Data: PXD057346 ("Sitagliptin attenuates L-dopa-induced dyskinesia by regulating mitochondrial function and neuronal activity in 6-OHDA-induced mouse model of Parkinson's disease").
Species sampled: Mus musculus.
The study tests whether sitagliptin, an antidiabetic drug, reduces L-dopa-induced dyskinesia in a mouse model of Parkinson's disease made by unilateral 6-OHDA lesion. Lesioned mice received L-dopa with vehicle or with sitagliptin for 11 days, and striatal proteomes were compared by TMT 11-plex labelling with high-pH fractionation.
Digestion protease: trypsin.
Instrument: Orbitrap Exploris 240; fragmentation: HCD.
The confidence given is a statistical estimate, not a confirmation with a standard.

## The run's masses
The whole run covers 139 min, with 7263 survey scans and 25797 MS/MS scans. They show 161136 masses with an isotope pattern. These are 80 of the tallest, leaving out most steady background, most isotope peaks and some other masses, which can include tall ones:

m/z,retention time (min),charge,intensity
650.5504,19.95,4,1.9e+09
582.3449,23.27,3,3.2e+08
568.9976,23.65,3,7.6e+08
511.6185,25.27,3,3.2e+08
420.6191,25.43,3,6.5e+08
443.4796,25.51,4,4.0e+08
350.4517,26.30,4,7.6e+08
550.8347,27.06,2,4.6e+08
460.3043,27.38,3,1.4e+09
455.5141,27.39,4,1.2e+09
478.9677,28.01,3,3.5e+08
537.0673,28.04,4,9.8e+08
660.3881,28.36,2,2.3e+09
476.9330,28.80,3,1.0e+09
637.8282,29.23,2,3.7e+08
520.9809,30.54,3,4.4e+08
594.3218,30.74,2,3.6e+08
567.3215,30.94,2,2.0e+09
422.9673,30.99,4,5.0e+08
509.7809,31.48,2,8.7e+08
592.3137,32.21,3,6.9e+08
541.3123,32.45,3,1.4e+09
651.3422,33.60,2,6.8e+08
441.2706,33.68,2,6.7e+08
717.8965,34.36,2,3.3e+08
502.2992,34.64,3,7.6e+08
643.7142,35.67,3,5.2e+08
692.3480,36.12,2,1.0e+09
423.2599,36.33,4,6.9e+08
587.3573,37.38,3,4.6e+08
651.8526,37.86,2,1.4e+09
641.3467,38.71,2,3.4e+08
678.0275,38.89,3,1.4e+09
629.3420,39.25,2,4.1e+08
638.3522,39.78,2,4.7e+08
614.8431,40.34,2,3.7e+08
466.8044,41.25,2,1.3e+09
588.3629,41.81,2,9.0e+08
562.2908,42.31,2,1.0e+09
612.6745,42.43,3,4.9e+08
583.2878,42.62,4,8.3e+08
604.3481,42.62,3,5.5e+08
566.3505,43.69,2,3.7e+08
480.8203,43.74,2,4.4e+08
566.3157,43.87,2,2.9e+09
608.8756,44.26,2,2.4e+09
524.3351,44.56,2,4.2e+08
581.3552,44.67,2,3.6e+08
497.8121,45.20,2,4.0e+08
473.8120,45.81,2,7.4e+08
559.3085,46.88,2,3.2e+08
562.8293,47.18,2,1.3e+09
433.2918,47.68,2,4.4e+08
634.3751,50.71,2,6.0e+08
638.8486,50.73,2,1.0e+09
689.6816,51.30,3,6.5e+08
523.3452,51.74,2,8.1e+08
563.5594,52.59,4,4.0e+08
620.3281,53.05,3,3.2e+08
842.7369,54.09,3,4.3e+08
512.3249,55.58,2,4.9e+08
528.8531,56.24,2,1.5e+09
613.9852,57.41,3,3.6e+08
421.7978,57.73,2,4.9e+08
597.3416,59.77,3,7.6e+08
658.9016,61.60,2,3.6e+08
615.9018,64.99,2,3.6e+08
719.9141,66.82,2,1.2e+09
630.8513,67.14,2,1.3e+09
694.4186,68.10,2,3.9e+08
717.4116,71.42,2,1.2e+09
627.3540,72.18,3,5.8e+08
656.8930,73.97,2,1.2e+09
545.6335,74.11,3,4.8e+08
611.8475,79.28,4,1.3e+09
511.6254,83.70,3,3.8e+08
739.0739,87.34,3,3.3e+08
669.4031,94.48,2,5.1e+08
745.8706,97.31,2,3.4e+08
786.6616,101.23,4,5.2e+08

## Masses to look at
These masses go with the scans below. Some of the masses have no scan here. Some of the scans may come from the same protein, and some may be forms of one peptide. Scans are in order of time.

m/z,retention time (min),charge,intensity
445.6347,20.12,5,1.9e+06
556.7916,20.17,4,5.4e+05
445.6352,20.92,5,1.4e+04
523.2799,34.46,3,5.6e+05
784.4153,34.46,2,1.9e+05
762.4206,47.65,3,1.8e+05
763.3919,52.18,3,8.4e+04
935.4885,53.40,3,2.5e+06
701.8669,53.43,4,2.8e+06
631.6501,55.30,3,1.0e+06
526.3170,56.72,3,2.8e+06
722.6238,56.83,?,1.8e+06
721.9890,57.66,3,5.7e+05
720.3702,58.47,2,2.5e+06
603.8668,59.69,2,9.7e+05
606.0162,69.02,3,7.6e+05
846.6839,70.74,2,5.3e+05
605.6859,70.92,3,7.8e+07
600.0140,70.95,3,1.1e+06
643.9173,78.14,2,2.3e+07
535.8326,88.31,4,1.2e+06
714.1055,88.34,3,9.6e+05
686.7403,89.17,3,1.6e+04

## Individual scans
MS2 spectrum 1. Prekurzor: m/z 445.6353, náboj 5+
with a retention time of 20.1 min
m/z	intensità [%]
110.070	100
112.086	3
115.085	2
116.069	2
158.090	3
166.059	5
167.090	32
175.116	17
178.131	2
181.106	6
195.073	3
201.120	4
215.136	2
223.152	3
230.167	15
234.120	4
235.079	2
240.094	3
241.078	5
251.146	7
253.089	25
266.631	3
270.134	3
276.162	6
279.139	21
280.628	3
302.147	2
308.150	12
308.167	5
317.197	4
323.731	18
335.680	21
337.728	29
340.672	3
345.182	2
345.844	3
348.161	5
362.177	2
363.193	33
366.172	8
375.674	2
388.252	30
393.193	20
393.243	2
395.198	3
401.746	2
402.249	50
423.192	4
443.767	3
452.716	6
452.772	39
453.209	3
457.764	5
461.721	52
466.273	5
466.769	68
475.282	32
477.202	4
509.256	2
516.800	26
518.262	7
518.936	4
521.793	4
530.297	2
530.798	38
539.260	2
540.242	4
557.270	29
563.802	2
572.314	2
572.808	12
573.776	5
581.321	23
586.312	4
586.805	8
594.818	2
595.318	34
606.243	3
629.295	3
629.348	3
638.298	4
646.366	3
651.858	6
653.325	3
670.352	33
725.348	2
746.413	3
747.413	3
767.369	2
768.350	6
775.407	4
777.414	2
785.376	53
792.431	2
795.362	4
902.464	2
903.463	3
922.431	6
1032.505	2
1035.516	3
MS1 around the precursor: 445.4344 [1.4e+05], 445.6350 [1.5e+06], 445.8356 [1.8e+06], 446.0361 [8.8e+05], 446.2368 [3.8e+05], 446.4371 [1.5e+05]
Proposed peptide: [TMT6plex]-SK[TMT6plex]EEQELHDIH[Carbamidomethyl]STR
Assignment confidence: very likely
Other candidates: nothing close
Protein: Neuronal membrane glycoprotein M6-a (Gpm6a, P35802)
Matched peaks:
110.070	immonium H
112.086	immonium R-NH3
158.090	y1-NH3
175.116	y1
223.152	int(LH-CO)
230.167	cleaved tag
251.146	int(LH)
253.089	int(HD)
270.134	y4-H2O^2
276.162	y2
279.139	y4^2
308.150	y7^3
308.167	int(IH[Carbamidomethyl])
317.197	b1
335.680	y5^2
337.728	b2^2
345.182	y3-H2O
345.844	y8^3
363.193	y3
366.172	int(LHD)
393.193	y6^2
393.243	b3-H2O^2
395.198	int(IH[Carbamidomethyl]S)
402.249	b3^2
423.192	int(DIH[Carbamidomethyl])
452.716	y7-H2O^2
453.209	y7-NH3^2
457.764	b4-H2O^2
461.721	y7^2
466.769	b4^2
509.256	y8-H2O^2
518.262	y8^2
518.936	b9^3
521.793	b5-H2O^2
530.798	b5^2
539.260	y4-H2O
540.242	y4-NH3
557.270	y4
573.776	y9-H2O^2
586.312	b6-H2O^2
586.805	b6-NH3^2
595.318	b6^2
638.298	y10-NH3^2
651.858	b7^2
653.325	y5-NH3
670.352	y5
767.369	y6-H2O
768.350	y6-NH3
785.376	y6
922.431	y7
1035.516	y8

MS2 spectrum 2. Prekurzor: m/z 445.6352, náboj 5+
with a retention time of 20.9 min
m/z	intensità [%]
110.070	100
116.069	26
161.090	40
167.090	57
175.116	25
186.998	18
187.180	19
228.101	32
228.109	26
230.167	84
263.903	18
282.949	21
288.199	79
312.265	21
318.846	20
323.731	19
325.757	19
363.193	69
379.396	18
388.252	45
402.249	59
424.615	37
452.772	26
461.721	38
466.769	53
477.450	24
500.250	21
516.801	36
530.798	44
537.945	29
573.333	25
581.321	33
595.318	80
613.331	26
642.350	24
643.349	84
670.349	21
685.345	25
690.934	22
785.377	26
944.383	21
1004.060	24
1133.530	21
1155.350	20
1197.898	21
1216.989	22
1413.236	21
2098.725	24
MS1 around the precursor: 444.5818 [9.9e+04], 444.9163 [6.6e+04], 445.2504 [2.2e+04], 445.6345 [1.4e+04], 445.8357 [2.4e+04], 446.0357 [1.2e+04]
Proposed peptide: [TMT6plex]-SK[TMT6plex]EEQELH[Carbamidomethyl]DIHSTR
Assignment confidence: long shot
Other candidates: [TMT6plex]-SK[TMT6plex]EEQELHD[Carbamidomethyl]IHSTR, long shot; [TMT6plex]-SK[TMT6plex]EEQELHDIH[Carbamidomethyl]STR, long shot
The site of the modification is ambiguous.
Protein: Neuronal membrane glycoprotein M6-a (Gpm6a, P35802), if the peptide is right
Matched peaks, assuming the first:
110.070	immonium H
175.116	y1
230.167	cleaved tag
363.193	y3
402.249	b3^2
461.721	y7^2
466.769	b4^2
500.250	y4
530.798	b5^2
537.945	b9^3
595.318	b6^2
613.331	y5
643.349	b7-NH3^2

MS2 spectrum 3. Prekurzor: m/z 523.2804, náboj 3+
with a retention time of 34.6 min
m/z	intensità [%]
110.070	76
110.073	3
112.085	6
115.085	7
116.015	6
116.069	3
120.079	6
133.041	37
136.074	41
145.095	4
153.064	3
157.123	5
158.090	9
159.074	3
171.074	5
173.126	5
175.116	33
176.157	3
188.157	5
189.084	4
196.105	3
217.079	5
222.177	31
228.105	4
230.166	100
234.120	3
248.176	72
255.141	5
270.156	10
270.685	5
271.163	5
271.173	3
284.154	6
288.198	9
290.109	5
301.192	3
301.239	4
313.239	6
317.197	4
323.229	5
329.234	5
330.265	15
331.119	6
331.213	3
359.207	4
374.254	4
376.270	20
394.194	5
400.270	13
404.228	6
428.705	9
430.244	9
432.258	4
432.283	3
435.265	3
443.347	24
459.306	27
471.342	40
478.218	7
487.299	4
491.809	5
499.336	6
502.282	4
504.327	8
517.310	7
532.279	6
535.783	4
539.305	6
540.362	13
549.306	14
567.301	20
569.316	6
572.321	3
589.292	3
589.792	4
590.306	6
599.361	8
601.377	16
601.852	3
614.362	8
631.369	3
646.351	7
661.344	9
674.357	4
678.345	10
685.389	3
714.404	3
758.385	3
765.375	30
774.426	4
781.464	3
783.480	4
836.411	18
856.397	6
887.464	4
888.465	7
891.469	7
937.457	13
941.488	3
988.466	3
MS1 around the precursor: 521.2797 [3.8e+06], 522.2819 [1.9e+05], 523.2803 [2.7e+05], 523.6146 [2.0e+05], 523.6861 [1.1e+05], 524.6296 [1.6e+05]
Proposed peptide: K[TMT6plex]IC[Carbamidomethyl]TASENFLR
Assignment confidence: near certain
Other candidates: nothing close
Protein: Neuronal membrane glycoprotein M6-a (Gpm6a, P35802)
Matched peaks:
112.085	immonium R-NH3
120.079	immonium F
133.041	immonium C(cam)
158.090	y1-NH3
175.116	y1
230.166	cleaved tag
271.173	y2-NH3
288.198	y2
330.265	a1
331.119	int(SEN)
435.265	y3
443.347	a2
471.342	b2
532.279	y4-NH3
549.306	y4
631.369	b3
678.345	y5
714.404	b4-H2O
765.375	y6
836.411	y7
937.457	y8

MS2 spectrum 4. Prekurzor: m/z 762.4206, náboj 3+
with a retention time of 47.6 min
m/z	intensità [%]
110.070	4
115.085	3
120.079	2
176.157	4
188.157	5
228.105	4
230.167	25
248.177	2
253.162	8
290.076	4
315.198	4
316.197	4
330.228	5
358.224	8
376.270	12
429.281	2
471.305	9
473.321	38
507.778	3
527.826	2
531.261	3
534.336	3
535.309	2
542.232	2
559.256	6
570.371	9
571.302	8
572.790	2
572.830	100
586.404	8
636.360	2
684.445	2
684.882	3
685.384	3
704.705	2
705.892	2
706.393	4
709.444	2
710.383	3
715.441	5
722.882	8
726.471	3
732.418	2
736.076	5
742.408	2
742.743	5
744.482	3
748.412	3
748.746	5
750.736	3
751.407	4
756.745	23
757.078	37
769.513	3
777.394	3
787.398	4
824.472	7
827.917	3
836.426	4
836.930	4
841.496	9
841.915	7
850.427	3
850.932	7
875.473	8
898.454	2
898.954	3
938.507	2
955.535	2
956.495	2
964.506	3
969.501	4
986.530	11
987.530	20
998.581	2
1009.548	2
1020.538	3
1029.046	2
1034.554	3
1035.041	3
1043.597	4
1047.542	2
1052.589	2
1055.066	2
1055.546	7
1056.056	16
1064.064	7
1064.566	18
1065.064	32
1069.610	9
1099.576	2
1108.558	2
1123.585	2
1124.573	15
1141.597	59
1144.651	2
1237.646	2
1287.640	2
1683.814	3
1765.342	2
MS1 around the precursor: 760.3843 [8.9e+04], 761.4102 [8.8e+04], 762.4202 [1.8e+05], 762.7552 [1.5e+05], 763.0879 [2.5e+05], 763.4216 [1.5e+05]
Proposed peptide: [TMT6plex]-QLVRDNADLRC[Carbamidomethyl]ELPK[TMT6plex]
Assignment confidence: near certain
Other candidates: nothing close
Protein: Kinesin heavy chain isoform 5C (Kif5c, P28738) (or a close relative)
Matched peaks:
230.167	cleaved tag
290.076	int(C[Carbamidomethyl]E)
330.228	a1
358.224	b1
376.270	y1
471.305	b2
473.321	y2
507.778	y6-NH3^2
559.256	int(LRC[Carbamidomethyl]E)
570.371	b3
571.302	b8^2
572.830	y7^2
586.404	y3
705.892	b10^2
706.393	b10^2 iso1
709.444	b4-NH3
715.441	y4
722.882	y10^2
726.471	b4
756.745	precursor-NH3^3
757.078	precursor-NH3^3 iso1
777.394	b11-NH3^2
824.472	b5-NH3
841.496	b5
841.915	b12-NH3^2
850.427	b12^2
875.473	y5
898.454	b13-NH3^2
898.954	b13-NH3^2 iso1
938.507	b6-NH3
955.535	b6
1009.548	b7-NH3
1123.585	b8-H2O
1124.573	b8-NH3
1141.597	b8
1144.651	y7
1237.646	b9-NH3

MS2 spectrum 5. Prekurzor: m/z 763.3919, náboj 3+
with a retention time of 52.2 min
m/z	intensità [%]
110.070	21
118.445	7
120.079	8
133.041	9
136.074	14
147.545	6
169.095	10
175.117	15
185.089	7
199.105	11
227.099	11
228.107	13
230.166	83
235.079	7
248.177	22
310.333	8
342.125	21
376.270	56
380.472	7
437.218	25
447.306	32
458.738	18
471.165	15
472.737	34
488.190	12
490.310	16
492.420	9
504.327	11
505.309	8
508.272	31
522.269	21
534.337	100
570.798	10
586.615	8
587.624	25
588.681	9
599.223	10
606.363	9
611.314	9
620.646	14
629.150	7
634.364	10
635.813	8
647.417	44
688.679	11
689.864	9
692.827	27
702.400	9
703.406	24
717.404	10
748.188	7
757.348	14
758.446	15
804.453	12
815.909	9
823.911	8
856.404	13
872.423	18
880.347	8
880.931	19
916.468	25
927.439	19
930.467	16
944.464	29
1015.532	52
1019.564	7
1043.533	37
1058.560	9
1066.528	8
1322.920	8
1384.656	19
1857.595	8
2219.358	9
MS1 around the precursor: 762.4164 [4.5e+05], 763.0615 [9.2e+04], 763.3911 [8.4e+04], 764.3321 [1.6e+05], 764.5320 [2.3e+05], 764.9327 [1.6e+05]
Proposed peptide: [TMT6plex]-WRN[Deamidated]GEAVPEDEQISAK[TMT6plex]
Assignment confidence: very likely
Other candidates: nothing close
Protein: Kinesin heavy chain isoform 5C (Kif5c, P28738)
Matched peaks:
230.166	cleaved tag
342.125	int(PED)
376.270	y1
437.218	b5^2
447.306	y2
471.165	int(PEDE)
472.737	b6^2
522.269	b7^2
534.337	y3
570.798	b8^2
599.223	int(PEDEQ)
647.417	y4
692.827	b10^2
757.348	b11^2
758.446	y5-NH3
856.404	b5-NH3
916.468	a6
927.439	b6-NH3
944.464	b6
1015.532	a7
1043.533	b7
1384.656	b10

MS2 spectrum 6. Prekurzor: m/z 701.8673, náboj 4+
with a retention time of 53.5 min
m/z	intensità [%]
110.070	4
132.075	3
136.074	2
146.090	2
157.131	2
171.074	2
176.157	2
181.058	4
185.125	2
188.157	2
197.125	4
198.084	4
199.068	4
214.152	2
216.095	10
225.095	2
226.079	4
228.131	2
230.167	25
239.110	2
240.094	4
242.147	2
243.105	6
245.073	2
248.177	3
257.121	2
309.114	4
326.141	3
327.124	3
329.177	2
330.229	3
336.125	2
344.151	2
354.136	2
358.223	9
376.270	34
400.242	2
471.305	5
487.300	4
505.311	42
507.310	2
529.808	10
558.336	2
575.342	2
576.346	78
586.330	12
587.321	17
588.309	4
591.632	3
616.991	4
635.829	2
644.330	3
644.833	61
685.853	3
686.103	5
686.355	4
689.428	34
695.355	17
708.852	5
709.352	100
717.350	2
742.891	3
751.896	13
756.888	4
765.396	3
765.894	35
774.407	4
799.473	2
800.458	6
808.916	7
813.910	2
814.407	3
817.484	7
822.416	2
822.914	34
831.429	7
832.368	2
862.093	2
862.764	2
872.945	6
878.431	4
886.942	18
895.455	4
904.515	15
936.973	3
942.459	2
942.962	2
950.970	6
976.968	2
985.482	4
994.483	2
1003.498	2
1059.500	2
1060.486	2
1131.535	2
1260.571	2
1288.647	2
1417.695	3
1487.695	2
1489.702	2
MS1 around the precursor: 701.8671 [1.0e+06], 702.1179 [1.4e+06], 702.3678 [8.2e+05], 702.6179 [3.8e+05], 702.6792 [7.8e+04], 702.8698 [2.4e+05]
Proposed peptide: [TMT6plex]-QLDDK[TMT6plex]DDEINQQSQLAEK[TMT6plex]
Assignment confidence: near certain
Other candidates: nothing close
Protein: Kinesin heavy chain isoform 5C (Kif5c, P28738)
Matched peaks:
157.131	int(LA-CO)
185.125	int(LA)
198.084	int(QS-H2O)
214.152	int(QL-CO)
216.095	int(QS)
228.131	int(IN)
230.167	cleaved tag
242.147	int(QL)
243.105	int(NQ)
245.073	int(DE)
257.121	int(QQ)
326.141	int(QQS-H2O)
329.177	int(SQL)
330.229	a1
344.151	int(QQS)
358.223	b1
376.270	y1
400.242	y5-H2O^2
471.305	b2
487.300	y2-H2O
505.311	y2
529.808	b5^2
558.336	a3
576.346	y3
586.330	b3
587.321	b6^2
588.309	int(DDK[TMT6plex])
635.829	b7-H2O^2
644.833	b7^2
689.428	y4
709.352	b8^2
717.350	int(K[TMT6plex]DDE)
756.888	b9-H2O^2
765.894	b9^2
799.473	y5-H2O
800.458	y5-NH3
813.910	b10-H2O^2
814.407	b10-NH3^2
817.484	y5
822.914	b10^2
878.431	b11-NH3^2
886.942	b11^2
904.515	y6
942.459	b12-NH3^2
942.962	b12-NH3^2 iso1
950.970	b12^2
985.482	b13-H2O^2
994.483	b13^2
1288.647	b7
1417.695	b8

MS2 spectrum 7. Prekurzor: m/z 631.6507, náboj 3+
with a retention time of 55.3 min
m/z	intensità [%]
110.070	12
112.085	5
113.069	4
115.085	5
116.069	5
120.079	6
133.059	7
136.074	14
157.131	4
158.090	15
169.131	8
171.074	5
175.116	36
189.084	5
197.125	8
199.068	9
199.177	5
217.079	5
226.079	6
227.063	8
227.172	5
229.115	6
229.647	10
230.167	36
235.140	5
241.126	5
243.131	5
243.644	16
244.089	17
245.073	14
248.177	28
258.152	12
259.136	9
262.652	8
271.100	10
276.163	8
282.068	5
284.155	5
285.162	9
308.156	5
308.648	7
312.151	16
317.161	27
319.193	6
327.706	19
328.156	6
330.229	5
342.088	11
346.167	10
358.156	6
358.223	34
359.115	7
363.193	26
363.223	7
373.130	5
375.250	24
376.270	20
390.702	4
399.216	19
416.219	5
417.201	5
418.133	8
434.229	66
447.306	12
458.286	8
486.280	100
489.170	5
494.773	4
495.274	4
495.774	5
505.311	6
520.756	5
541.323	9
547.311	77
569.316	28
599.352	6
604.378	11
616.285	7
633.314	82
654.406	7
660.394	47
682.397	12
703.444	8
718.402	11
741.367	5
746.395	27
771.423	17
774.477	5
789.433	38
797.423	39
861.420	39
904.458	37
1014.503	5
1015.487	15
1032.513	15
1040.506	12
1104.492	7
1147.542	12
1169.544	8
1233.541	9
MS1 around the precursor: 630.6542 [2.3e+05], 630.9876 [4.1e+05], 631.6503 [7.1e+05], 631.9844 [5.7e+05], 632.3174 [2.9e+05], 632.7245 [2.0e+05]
Proposed peptide: [TMT6plex]-QQM[Oxidation]LDQDELLASTR
Assignment confidence: near certain
Other candidates: nothing close
Protein: Kinesin heavy chain isoform 5C (Kif5c, P28738)
Matched peaks:
112.085	immonium R-NH3
158.090	y1-NH3
171.074	int(ST-H2O)
175.116	y1
189.084	int(ST)
199.177	int(LL-CO)
217.079	int(DE-CO)
227.063	int(DE-H2O)
227.172	int(LL)
229.115	int(LD)
230.167	cleaved tag
243.131	int(EL)
244.089	int(DQ)
245.073	int(DE)
258.152	y2-H2O
259.136	y2-NH3
276.163	y2
330.229	a1
346.167	y3-NH3
358.156	int(DEL)
358.223	b1
359.115	int(DQD)
363.193	y3
373.130	int(QDE)
416.219	y4-H2O
417.201	y4-NH3
434.229	y4
458.286	a2
486.280	b2
547.311	y5
569.316	b3-CH4SO
616.285	b3-NH3
633.314	b3
660.394	y6
682.397	b4-CH4SO
718.402	a4
746.395	b4
771.423	y7-H2O
789.433	y7
797.423	b5-CH4SO
861.420	b5
904.458	y8
1014.503	y9-H2O
1015.487	y9-NH3
1032.513	y9
1040.506	b7-CH4SO
1104.492	b7
1147.542	y10
1169.544	b8-CH4SO
1233.541	b8

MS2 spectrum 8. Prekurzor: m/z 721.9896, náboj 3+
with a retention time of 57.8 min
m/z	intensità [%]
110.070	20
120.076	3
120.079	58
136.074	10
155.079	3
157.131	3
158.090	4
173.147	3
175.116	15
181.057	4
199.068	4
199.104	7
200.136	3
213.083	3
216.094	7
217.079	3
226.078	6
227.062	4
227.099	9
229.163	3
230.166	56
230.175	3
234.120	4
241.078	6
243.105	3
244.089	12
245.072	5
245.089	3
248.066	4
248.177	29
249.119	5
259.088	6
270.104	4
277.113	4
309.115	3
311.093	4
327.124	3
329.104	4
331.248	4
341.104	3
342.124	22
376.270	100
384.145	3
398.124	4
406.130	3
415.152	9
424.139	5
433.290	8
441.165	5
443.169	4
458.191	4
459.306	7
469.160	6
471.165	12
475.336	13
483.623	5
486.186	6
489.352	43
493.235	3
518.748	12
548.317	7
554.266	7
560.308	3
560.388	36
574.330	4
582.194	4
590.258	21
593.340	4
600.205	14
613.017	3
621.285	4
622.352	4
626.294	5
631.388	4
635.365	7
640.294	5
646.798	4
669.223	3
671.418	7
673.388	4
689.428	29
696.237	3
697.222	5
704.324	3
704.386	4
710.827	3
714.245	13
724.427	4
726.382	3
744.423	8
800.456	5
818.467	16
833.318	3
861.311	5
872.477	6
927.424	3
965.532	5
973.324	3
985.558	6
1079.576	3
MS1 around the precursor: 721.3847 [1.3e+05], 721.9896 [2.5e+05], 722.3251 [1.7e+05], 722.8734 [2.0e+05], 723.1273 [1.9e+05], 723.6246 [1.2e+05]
Proposed peptide: NENGAPEDEENFEEAIK[TMT6plex]
Assignment confidence: near certain
Other candidates: nothing close
Protein: NEDD8-activating enzyme E1 regulatory subunit (Nae1, Q8VBW6)
Matched peaks:
120.079	immonium F
199.104	int(PE-CO)
216.094	a2
217.079	int(ED-CO)
226.078	b2-H2O
227.062	b2-NH3
227.099	int(PE)
230.166	cleaved tag
241.078	int(EE-H2O)
243.105	int(NGA)
244.089	b2
245.072	int(ED)
249.119	int(FE-CO)
259.088	int(EE)
277.113	int(FE)
341.104	b3-NH3
342.124	int(PED)
376.270	y1
398.124	b4-NH3
415.152	b4
458.191	a5
469.160	b5-NH3
471.165	int(PEDE)
486.186	b5
489.352	y2
560.388	y3
600.205	int(PEDEE)
671.418	y4-H2O
689.428	y4
714.245	int(PEDEEN)
800.456	y5-H2O
818.467	y5
965.532	y6
1079.576	y7

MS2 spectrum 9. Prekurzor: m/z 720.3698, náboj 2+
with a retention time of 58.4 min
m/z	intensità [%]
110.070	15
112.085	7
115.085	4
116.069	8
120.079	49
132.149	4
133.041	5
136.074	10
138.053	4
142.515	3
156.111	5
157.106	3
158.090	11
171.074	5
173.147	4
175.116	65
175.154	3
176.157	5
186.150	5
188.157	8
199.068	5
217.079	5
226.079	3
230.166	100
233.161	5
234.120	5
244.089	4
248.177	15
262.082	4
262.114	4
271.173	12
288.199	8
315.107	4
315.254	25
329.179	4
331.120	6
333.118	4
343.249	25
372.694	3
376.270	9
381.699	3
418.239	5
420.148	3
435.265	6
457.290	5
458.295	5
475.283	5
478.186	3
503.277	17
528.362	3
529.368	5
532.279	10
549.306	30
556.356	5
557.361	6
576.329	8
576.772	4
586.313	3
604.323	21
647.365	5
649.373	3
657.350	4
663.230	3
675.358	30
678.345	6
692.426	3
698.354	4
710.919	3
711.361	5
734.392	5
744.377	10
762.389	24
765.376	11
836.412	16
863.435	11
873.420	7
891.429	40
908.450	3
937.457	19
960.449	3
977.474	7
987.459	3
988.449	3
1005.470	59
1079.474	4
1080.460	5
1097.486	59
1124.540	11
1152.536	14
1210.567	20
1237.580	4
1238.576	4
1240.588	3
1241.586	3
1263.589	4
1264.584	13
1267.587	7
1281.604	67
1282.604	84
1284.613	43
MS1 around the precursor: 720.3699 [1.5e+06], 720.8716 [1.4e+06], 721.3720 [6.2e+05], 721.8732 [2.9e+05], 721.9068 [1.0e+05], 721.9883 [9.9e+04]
Against scan 3, the neutral mass is about 128.09 Da lighter. The peaks in common include scan 3's y1, y2, y3, y4, y5, y6, y7 and y8. Moved by the same mass: that scan's b2 to 343.249 (b1 here), b3 to 503.277 (b2 here).
Proposed peptide: [TMT6plex]-IC[Carbamidomethyl]TASENFLR
Assignment confidence: near certain
Other candidates: nothing close
Protein: Neuronal membrane glycoprotein M6-a (Gpm6a, P35802)
Matched peaks:
112.085	immonium R-NH3
120.079	immonium F
133.041	immonium C(cam)
157.106	y1-H2O
158.090	y1-NH3
175.116	y1
199.068	int(SE-H2O)
217.079	int(SE)
226.079	int(EN-H2O)
230.166	cleaved tag
234.120	int(NF-CO)
244.089	int(EN)
262.082	int(C[Carbamidomethyl]T)
262.114	int(NF)
271.173	y2-NH3
288.199	y2
315.107	int(C[Carbamidomethyl]TA-H2O)
315.254	a1
331.120	int(SEN)
333.118	int(C[Carbamidomethyl]TA)
343.249	b1
418.239	y3-NH3
420.148	int(C[Carbamidomethyl]TAS)
435.265	y3
475.283	a2
478.186	int(SENF)
503.277	b2
532.279	y4-NH3
549.306	y4
576.329	a3
586.313	b3-H2O
604.323	b3
647.365	a4
657.350	b4-H2O
675.358	b4
678.345	y5
711.361	precursor-H2O^2
734.392	a5
744.377	b5-H2O
762.389	b5
765.376	y6
836.412	y7
863.435	a6
873.420	b6-H2O
891.429	b6
937.457	y8
977.474	a7
987.459	b7-H2O
988.449	b7-NH3
1005.470	b7
1079.474	y9-H2O
1080.460	y9-NH3
1097.486	y9
1124.540	a8
1152.536	b8

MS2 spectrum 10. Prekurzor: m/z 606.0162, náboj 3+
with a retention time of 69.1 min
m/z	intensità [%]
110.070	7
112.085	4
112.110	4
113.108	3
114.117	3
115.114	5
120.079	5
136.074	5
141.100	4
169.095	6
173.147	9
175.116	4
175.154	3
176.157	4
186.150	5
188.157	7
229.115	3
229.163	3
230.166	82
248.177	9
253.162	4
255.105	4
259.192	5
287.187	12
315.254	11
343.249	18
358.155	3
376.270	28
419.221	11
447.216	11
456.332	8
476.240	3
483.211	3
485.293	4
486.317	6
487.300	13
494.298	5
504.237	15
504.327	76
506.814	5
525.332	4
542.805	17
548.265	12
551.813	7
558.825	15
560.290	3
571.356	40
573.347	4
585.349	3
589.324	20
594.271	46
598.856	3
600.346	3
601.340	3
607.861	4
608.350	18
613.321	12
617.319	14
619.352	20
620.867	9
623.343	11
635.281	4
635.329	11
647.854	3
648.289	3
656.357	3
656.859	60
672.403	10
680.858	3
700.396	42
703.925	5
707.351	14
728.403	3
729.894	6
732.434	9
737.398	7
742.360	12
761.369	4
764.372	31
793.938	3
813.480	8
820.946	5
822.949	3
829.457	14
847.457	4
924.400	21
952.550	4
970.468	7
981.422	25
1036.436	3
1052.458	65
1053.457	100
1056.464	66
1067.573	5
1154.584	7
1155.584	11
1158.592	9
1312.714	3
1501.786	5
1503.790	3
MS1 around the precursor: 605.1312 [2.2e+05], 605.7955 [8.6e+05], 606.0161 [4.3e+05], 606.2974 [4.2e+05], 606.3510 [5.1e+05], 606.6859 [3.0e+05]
Proposed peptide: [TMT6plex]-IIDEIRDLN[Deamidated]QK[TMT6plex]
Assignment confidence: near certain
Other candidates: nothing close
Protein: Kinesin heavy chain isoform 5C (Kif5c, P28738)
Matched peaks:
112.085	immonium R-NH3
230.166	cleaved tag
315.254	a1
343.249	b1
358.155	int(IDE)
376.270	y1
456.332	b2
485.293	b6^2
486.317	y2-H2O
487.300	y2-NH3
504.327	y2
542.805	b7^2
558.825	y7^2
571.356	b3
601.340	y3-H2O
619.352	y3
623.343	y8^2
647.854	b9-H2O^2
656.859	b9^2
672.403	a4
680.858	y9^2
700.396	b4
732.434	y4
737.398	y10^2
813.480	b5
829.457	y5-H2O
847.457	y5
952.550	b6-NH3
1067.573	b7-NH3
1312.714	b9

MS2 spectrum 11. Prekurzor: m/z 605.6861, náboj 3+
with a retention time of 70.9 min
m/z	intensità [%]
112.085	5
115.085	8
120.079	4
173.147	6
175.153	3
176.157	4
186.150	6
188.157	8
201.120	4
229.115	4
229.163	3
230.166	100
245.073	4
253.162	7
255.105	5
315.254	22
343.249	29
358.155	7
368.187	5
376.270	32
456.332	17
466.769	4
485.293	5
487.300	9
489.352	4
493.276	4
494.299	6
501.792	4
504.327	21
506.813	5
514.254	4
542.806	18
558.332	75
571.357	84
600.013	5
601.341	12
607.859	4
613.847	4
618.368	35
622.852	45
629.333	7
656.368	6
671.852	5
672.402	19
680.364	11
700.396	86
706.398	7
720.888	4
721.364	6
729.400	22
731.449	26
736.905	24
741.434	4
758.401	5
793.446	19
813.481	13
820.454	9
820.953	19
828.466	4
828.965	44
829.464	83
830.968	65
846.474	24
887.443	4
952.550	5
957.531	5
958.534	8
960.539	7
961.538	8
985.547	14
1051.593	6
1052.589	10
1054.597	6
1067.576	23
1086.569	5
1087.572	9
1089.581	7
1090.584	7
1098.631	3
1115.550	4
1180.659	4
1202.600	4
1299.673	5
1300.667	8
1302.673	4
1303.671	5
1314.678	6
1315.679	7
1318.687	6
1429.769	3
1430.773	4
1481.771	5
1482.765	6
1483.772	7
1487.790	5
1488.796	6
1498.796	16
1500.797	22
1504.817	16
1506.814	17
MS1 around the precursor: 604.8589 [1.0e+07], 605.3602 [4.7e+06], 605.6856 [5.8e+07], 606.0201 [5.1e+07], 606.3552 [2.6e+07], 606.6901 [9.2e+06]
Relative to scan 10, this peptide measures about 0.99 Da lighter. The peaks in common include that scan's b2, b3, b4, b5, b6^2, b7^2, y1 and y2. Shifted by that mass, divided by the ion's charge: that scan's b9^2 to 656.368, y3 to 618.368, y4 to 731.449, y5 to 846.474, y7^2 to 558.332.
Proposed peptide: [TMT6plex]-IIDEIRDLNQK[TMT6plex]
Assignment confidence: near certain
Other candidates: nothing close
Protein: Kinesin heavy chain isoform 5C (Kif5c, P28738)
Matched peaks:
112.085	immonium R-NH3
201.120	int(ID-CO)
229.115	int(ID)
230.166	cleaved tag
245.073	int(DE)
315.254	a1
343.249	b1
358.155	int(IDE)
376.270	y1
456.332	b2
485.293	b6^2
487.300	y2-NH3
493.276	y6-NH3^2
501.792	y6^2
504.327	y2
514.254	int(DEIR)
542.806	b7^2
558.332	y7^2
571.357	b3
600.013	precursor-NH3^3
601.341	y3-NH3
613.847	y8-H2O^2
618.368	y3
622.852	y8^2
656.368	b9^2
671.852	y9-NH3^2
672.402	a4
680.364	y9^2
700.396	b4
731.449	y4
736.905	y10^2
813.481	b5
828.466	y5-H2O
846.474	y5
952.550	b6-NH3
985.547	y6-NH3
1067.576	b7-NH3
1098.631	y7-NH3
1180.659	b8-NH3

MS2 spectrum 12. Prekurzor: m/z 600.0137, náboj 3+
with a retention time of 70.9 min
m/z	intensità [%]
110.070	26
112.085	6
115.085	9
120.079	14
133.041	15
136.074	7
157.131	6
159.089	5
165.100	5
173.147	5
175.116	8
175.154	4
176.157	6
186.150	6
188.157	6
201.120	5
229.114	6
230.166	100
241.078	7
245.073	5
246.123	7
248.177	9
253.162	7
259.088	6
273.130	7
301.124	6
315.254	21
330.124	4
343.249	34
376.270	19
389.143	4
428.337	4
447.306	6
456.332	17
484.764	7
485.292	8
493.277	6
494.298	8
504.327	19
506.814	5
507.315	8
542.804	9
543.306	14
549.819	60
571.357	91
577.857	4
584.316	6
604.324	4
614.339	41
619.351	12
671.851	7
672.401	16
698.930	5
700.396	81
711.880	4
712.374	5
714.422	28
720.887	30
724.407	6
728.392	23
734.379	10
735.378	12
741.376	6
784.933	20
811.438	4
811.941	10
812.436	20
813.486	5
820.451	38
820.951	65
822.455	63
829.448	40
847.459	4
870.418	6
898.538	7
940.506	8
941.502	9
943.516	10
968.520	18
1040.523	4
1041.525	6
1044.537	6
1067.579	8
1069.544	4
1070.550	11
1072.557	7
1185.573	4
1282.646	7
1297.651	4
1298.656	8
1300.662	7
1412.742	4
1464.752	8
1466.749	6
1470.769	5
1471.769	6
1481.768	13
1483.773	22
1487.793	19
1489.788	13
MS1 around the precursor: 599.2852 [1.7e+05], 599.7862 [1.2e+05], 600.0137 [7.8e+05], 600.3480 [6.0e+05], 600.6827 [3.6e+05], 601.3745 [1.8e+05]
Compared with scan 11, this peptide measures about 17.02 Da lighter. Shared peaks include scan 11's b2, b3, b4, b5, b6^2, b7^2, y1 and y2. Shifted by that mass, divided by the ion's charge: that scan's y4 to 714.422, y5 to 829.448, y6^2 to 493.277, y7^2 to 549.819, y8^2 to 614.339.
Proposed peptide: [TMT6plex]-IIDEIRDLN[Ammonia-loss]QK[TMT6plex]
Assignment confidence: likely
Other candidates: nothing close
Protein: Kinesin heavy chain isoform 5C (Kif5c, P28738), if the peptide is right
Matched peaks:
112.085	immonium R-NH3
201.120	int(ID-CO)
229.114	int(ID)
230.166	cleaved tag
245.073	int(DE)
315.254	a1
343.249	b1
376.270	y1
428.337	a2
456.332	b2
484.764	y6-NH3^2
485.292	b6^2
493.277	y6^2
504.327	y2
542.804	b7^2
549.819	y7^2
571.357	b3
584.316	y3-NH3
614.339	y8^2
671.851	y9^2
672.401	a4
700.396	b4
711.880	b10^2
714.422	y4
728.392	y10^2
811.438	y5-H2O
813.486	b5
829.448	y5
968.520	y6-NH3
1067.579	b7-NH3

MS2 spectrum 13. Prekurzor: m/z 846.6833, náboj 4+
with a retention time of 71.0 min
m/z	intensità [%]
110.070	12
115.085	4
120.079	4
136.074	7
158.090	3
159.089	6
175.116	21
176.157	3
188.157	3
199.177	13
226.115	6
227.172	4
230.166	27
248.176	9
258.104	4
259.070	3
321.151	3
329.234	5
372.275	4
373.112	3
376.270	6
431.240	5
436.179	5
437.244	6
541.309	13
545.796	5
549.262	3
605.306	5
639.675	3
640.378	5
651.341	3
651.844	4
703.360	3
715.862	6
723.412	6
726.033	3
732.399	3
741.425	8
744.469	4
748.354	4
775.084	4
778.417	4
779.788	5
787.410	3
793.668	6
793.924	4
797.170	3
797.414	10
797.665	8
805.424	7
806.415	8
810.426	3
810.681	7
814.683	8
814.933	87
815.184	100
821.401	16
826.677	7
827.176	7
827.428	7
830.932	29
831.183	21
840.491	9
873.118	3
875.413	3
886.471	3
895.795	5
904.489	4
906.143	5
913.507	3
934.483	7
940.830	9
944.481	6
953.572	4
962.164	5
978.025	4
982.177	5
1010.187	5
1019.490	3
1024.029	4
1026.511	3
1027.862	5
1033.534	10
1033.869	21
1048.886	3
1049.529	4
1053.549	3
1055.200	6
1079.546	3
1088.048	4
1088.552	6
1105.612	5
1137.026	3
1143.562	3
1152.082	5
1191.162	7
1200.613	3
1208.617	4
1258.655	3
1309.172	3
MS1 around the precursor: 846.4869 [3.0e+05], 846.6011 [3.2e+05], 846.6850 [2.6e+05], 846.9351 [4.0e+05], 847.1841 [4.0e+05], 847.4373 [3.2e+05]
Proposed peptide: [TMT6plex]-M[Oxidation]LDVTVLQEEK[TMT6plex]EEQM[Oxidation]RLPSAEVYR
Assignment confidence: very likely
Other candidates: nothing close
Protein: Son of sevenless homolog 1 (Sos1, Q62245)
Matched peaks:
136.074	immonium Y
158.090	y1-NH3
175.116	y1
230.166	cleaved tag
321.151	y2-NH3
437.244	y3
541.309	b3-CH4SO
545.796	y9^2
549.262	y4-NH3
605.306	b3
640.378	b4-CH4SO
741.425	b5-CH4SO
787.410	b5-H2O
805.424	b5
821.401	y7
840.491	b6-CH4SO
886.471	b6-H2O
904.489	b6
934.483	y8
953.572	b7-CH4SO

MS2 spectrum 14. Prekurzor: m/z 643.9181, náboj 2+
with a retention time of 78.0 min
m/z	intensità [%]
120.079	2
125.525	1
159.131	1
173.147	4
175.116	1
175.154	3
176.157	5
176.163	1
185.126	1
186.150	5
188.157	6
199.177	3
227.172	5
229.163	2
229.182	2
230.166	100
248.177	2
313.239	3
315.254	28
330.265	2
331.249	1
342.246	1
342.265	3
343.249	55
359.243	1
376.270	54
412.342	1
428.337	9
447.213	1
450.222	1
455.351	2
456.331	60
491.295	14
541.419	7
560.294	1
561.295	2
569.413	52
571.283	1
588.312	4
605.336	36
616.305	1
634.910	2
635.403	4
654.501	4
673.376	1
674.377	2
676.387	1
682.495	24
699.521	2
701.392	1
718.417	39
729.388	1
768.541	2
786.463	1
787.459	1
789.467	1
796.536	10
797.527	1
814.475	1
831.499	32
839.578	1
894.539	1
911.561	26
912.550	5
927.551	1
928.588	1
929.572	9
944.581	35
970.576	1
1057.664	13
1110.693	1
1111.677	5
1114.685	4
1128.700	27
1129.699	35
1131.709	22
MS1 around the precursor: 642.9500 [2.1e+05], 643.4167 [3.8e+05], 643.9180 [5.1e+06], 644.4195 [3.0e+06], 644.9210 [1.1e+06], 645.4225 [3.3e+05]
Proposed peptide: [TMT6plex]-LLLLNDK[TMT6plex]
Assignment confidence: near certain
Other candidates: nothing close
Protein: Kinesin heavy chain isoform 5C (Kif5c, P28738)
Matched peaks:
199.177	int(LL-CO)
227.172	int(LL)
230.166	cleaved tag
315.254	a1
343.249	b1
359.243	y1-NH3
376.270	y1
428.337	a2
456.331	b2
491.295	y2
541.419	a3
569.413	b3
588.312	y3-NH3
605.336	y3
634.910	precursor-H2O^2
635.403	precursor-NH3^2
654.501	a4
682.495	b4
701.392	y4-NH3
718.417	y4
768.541	a5
796.536	b5
814.475	y5-NH3
831.499	y5
894.539	b6-NH3
911.561	b6
927.551	y6-NH3
944.581	y6

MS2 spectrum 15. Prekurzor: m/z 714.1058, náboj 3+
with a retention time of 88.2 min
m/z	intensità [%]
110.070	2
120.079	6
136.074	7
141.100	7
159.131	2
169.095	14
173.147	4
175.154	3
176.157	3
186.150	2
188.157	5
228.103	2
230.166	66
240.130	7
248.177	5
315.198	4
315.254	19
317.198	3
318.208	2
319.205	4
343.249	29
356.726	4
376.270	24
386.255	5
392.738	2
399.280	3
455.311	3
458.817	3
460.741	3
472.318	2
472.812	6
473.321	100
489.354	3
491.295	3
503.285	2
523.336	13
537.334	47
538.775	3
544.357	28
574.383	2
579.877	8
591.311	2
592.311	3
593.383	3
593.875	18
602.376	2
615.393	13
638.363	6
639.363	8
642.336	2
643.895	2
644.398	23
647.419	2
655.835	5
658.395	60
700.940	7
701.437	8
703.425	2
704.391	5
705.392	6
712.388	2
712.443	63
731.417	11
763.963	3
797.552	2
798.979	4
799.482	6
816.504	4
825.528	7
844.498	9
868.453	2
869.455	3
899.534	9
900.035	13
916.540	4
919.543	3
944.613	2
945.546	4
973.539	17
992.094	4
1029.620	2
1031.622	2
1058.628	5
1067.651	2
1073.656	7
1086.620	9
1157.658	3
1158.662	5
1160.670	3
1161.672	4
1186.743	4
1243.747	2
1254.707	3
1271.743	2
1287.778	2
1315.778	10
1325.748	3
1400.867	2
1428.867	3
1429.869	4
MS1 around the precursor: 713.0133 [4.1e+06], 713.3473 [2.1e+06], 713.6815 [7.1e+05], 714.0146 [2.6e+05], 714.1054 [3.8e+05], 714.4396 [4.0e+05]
Proposed peptide: [TMT6plex]-LPK[TMT6plex]FEIELPAAPK[TMT6plex]
Assignment confidence: near certain
Other candidates: nothing close
Protein: Regulator of MON1-CCZ1 complex (Rmc1, Q8VC42)
Matched peaks:
120.079	immonium F
141.100	int(PA-CO)
169.095	int(PA)
230.166	cleaved tag
240.130	int(PAA)
315.254	a1
343.249	b1
356.726	y5^2
376.270	y1
399.280	b3^2
455.311	y2-H2O
472.812	b4^2
473.321	y2
537.334	b5^2
544.357	y3
593.875	b6^2
602.376	int(PK[TMT6plex]F)
615.393	y4
658.395	b7^2
712.443	y5
731.417	int(PK[TMT6plex]FE)
797.552	b3
798.979	b10^2
799.482	b10^2 iso1
825.528	y6
844.498	int(PK[TMT6plex]FEI)
899.534	y12^2
900.035	y12^2 iso1
944.613	b4
973.539	int(PK[TMT6plex]FEIE)
1067.651	y8
1073.656	b5
1186.743	b6
1315.778	b7
1325.748	y10-H2O
1400.867	a8
1428.867	b8
1429.869	b8 iso1

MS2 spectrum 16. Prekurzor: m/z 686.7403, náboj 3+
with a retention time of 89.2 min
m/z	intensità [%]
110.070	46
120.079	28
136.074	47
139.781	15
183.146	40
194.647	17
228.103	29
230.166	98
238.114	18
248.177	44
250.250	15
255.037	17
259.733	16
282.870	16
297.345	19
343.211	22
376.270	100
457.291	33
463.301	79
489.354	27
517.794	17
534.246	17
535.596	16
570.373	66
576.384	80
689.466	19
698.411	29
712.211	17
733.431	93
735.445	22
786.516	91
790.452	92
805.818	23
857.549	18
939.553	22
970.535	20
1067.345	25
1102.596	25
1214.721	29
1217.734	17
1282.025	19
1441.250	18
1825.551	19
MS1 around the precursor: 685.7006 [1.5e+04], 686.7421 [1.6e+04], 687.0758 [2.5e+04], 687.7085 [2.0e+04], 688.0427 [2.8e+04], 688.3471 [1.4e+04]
Proposed peptide: [TMT6plex]-VQLYGPTNVAPIISK[TMT6plex]
Assignment confidence: near certain
Other candidates: nothing close
Protein: Copine-7 (Cpne7, Q0VE82)
Matched peaks:
136.074	immonium Y
230.166	cleaved tag
376.270	y1
457.291	b2
463.301	y2
570.373	b3
576.384	y3
689.466	y4
733.431	b4
786.516	y5
790.452	b5
857.549	y6
970.535	b7-H2O
1102.596	b8

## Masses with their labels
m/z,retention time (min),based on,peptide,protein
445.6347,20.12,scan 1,[TMT6plex]-SK[TMT6plex]EEQELHDIH[Carbamidomethyl]STR,Gpm6a
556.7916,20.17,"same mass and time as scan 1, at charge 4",[TMT6plex]-SK[TMT6plex]EEQELHDIH[Carbamidomethyl]STR,Gpm6a
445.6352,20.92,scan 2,[TMT6plex]-SK[TMT6plex]EEQELH[Carbamidomethyl]DIHSTR (only a guess),"Gpm6a, if the peptide is right"
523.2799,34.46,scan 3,K[TMT6plex]IC[Carbamidomethyl]TASENFLR,Gpm6a
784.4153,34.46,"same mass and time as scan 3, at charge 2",K[TMT6plex]IC[Carbamidomethyl]TASENFLR,Gpm6a
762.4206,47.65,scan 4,[TMT6plex]-QLVRDNADLRC[Carbamidomethyl]ELPK[TMT6plex],Kif5c (or a close relative)
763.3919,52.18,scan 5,[TMT6plex]-WRN[Deamidated]GEAVPEDEQISAK[TMT6plex],Kif5c
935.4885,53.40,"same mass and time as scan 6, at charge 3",[TMT6plex]-QLDDK[TMT6plex]DDEINQQSQLAEK[TMT6plex],Kif5c
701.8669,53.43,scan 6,[TMT6plex]-QLDDK[TMT6plex]DDEINQQSQLAEK[TMT6plex],Kif5c
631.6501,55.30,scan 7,[TMT6plex]-QQM[Oxidation]LDQDELLASTR,Kif5c
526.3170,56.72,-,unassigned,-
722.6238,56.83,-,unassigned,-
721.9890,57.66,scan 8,NENGAPEDEENFEEAIK[TMT6plex],Nae1
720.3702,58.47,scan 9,[TMT6plex]-IC[Carbamidomethyl]TASENFLR,Gpm6a
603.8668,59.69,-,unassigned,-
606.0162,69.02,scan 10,[TMT6plex]-IIDEIRDLN[Deamidated]QK[TMT6plex],Kif5c
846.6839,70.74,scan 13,[TMT6plex]-M[Oxidation]LDVTVLQEEK[TMT6plex]EEQM[Oxidation]RLPSAEVYR,Sos1
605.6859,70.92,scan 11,[TMT6plex]-IIDEIRDLNQK[TMT6plex],Kif5c
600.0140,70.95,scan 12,[TMT6plex]-IIDEIRDLN[Ammonia-loss]QK[TMT6plex] (uncertain),"Kif5c, if the peptide is right"
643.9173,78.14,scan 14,[TMT6plex]-LLLLNDK[TMT6plex],Kif5c
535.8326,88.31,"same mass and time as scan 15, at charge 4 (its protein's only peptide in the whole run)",[TMT6plex]-LPK[TMT6plex]FEIELPAAPK[TMT6plex],Rmc1 (rests on one peptide)
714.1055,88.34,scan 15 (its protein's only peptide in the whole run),[TMT6plex]-LPK[TMT6plex]FEIELPAAPK[TMT6plex],Rmc1 (rests on one peptide)
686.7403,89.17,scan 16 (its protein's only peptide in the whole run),[TMT6plex]-VQLYGPTNVAPIISK[TMT6plex],Cpne7 (rests on one peptide)

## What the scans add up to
- Scans 1, 3 and 9: 3 peptides of Neuronal membrane glycoprotein M6-a (Gpm6a, P35802). These scans cover residues 190-200 and 256-269 of its 278 residues. Scan 2 may belong here too.
- Scans 4, 5, 6, 7, 10, 11 and 14: 6 peptides of Kinesin heavy chain isoform 5C (Kif5c, P28738). These scans cover residues 370-385, 426-443, 446-459, 730-740, 769-775 and 849-863 of its 956 residues. 1 of the peptides could also come from a close relative. Scan 12 may belong here too.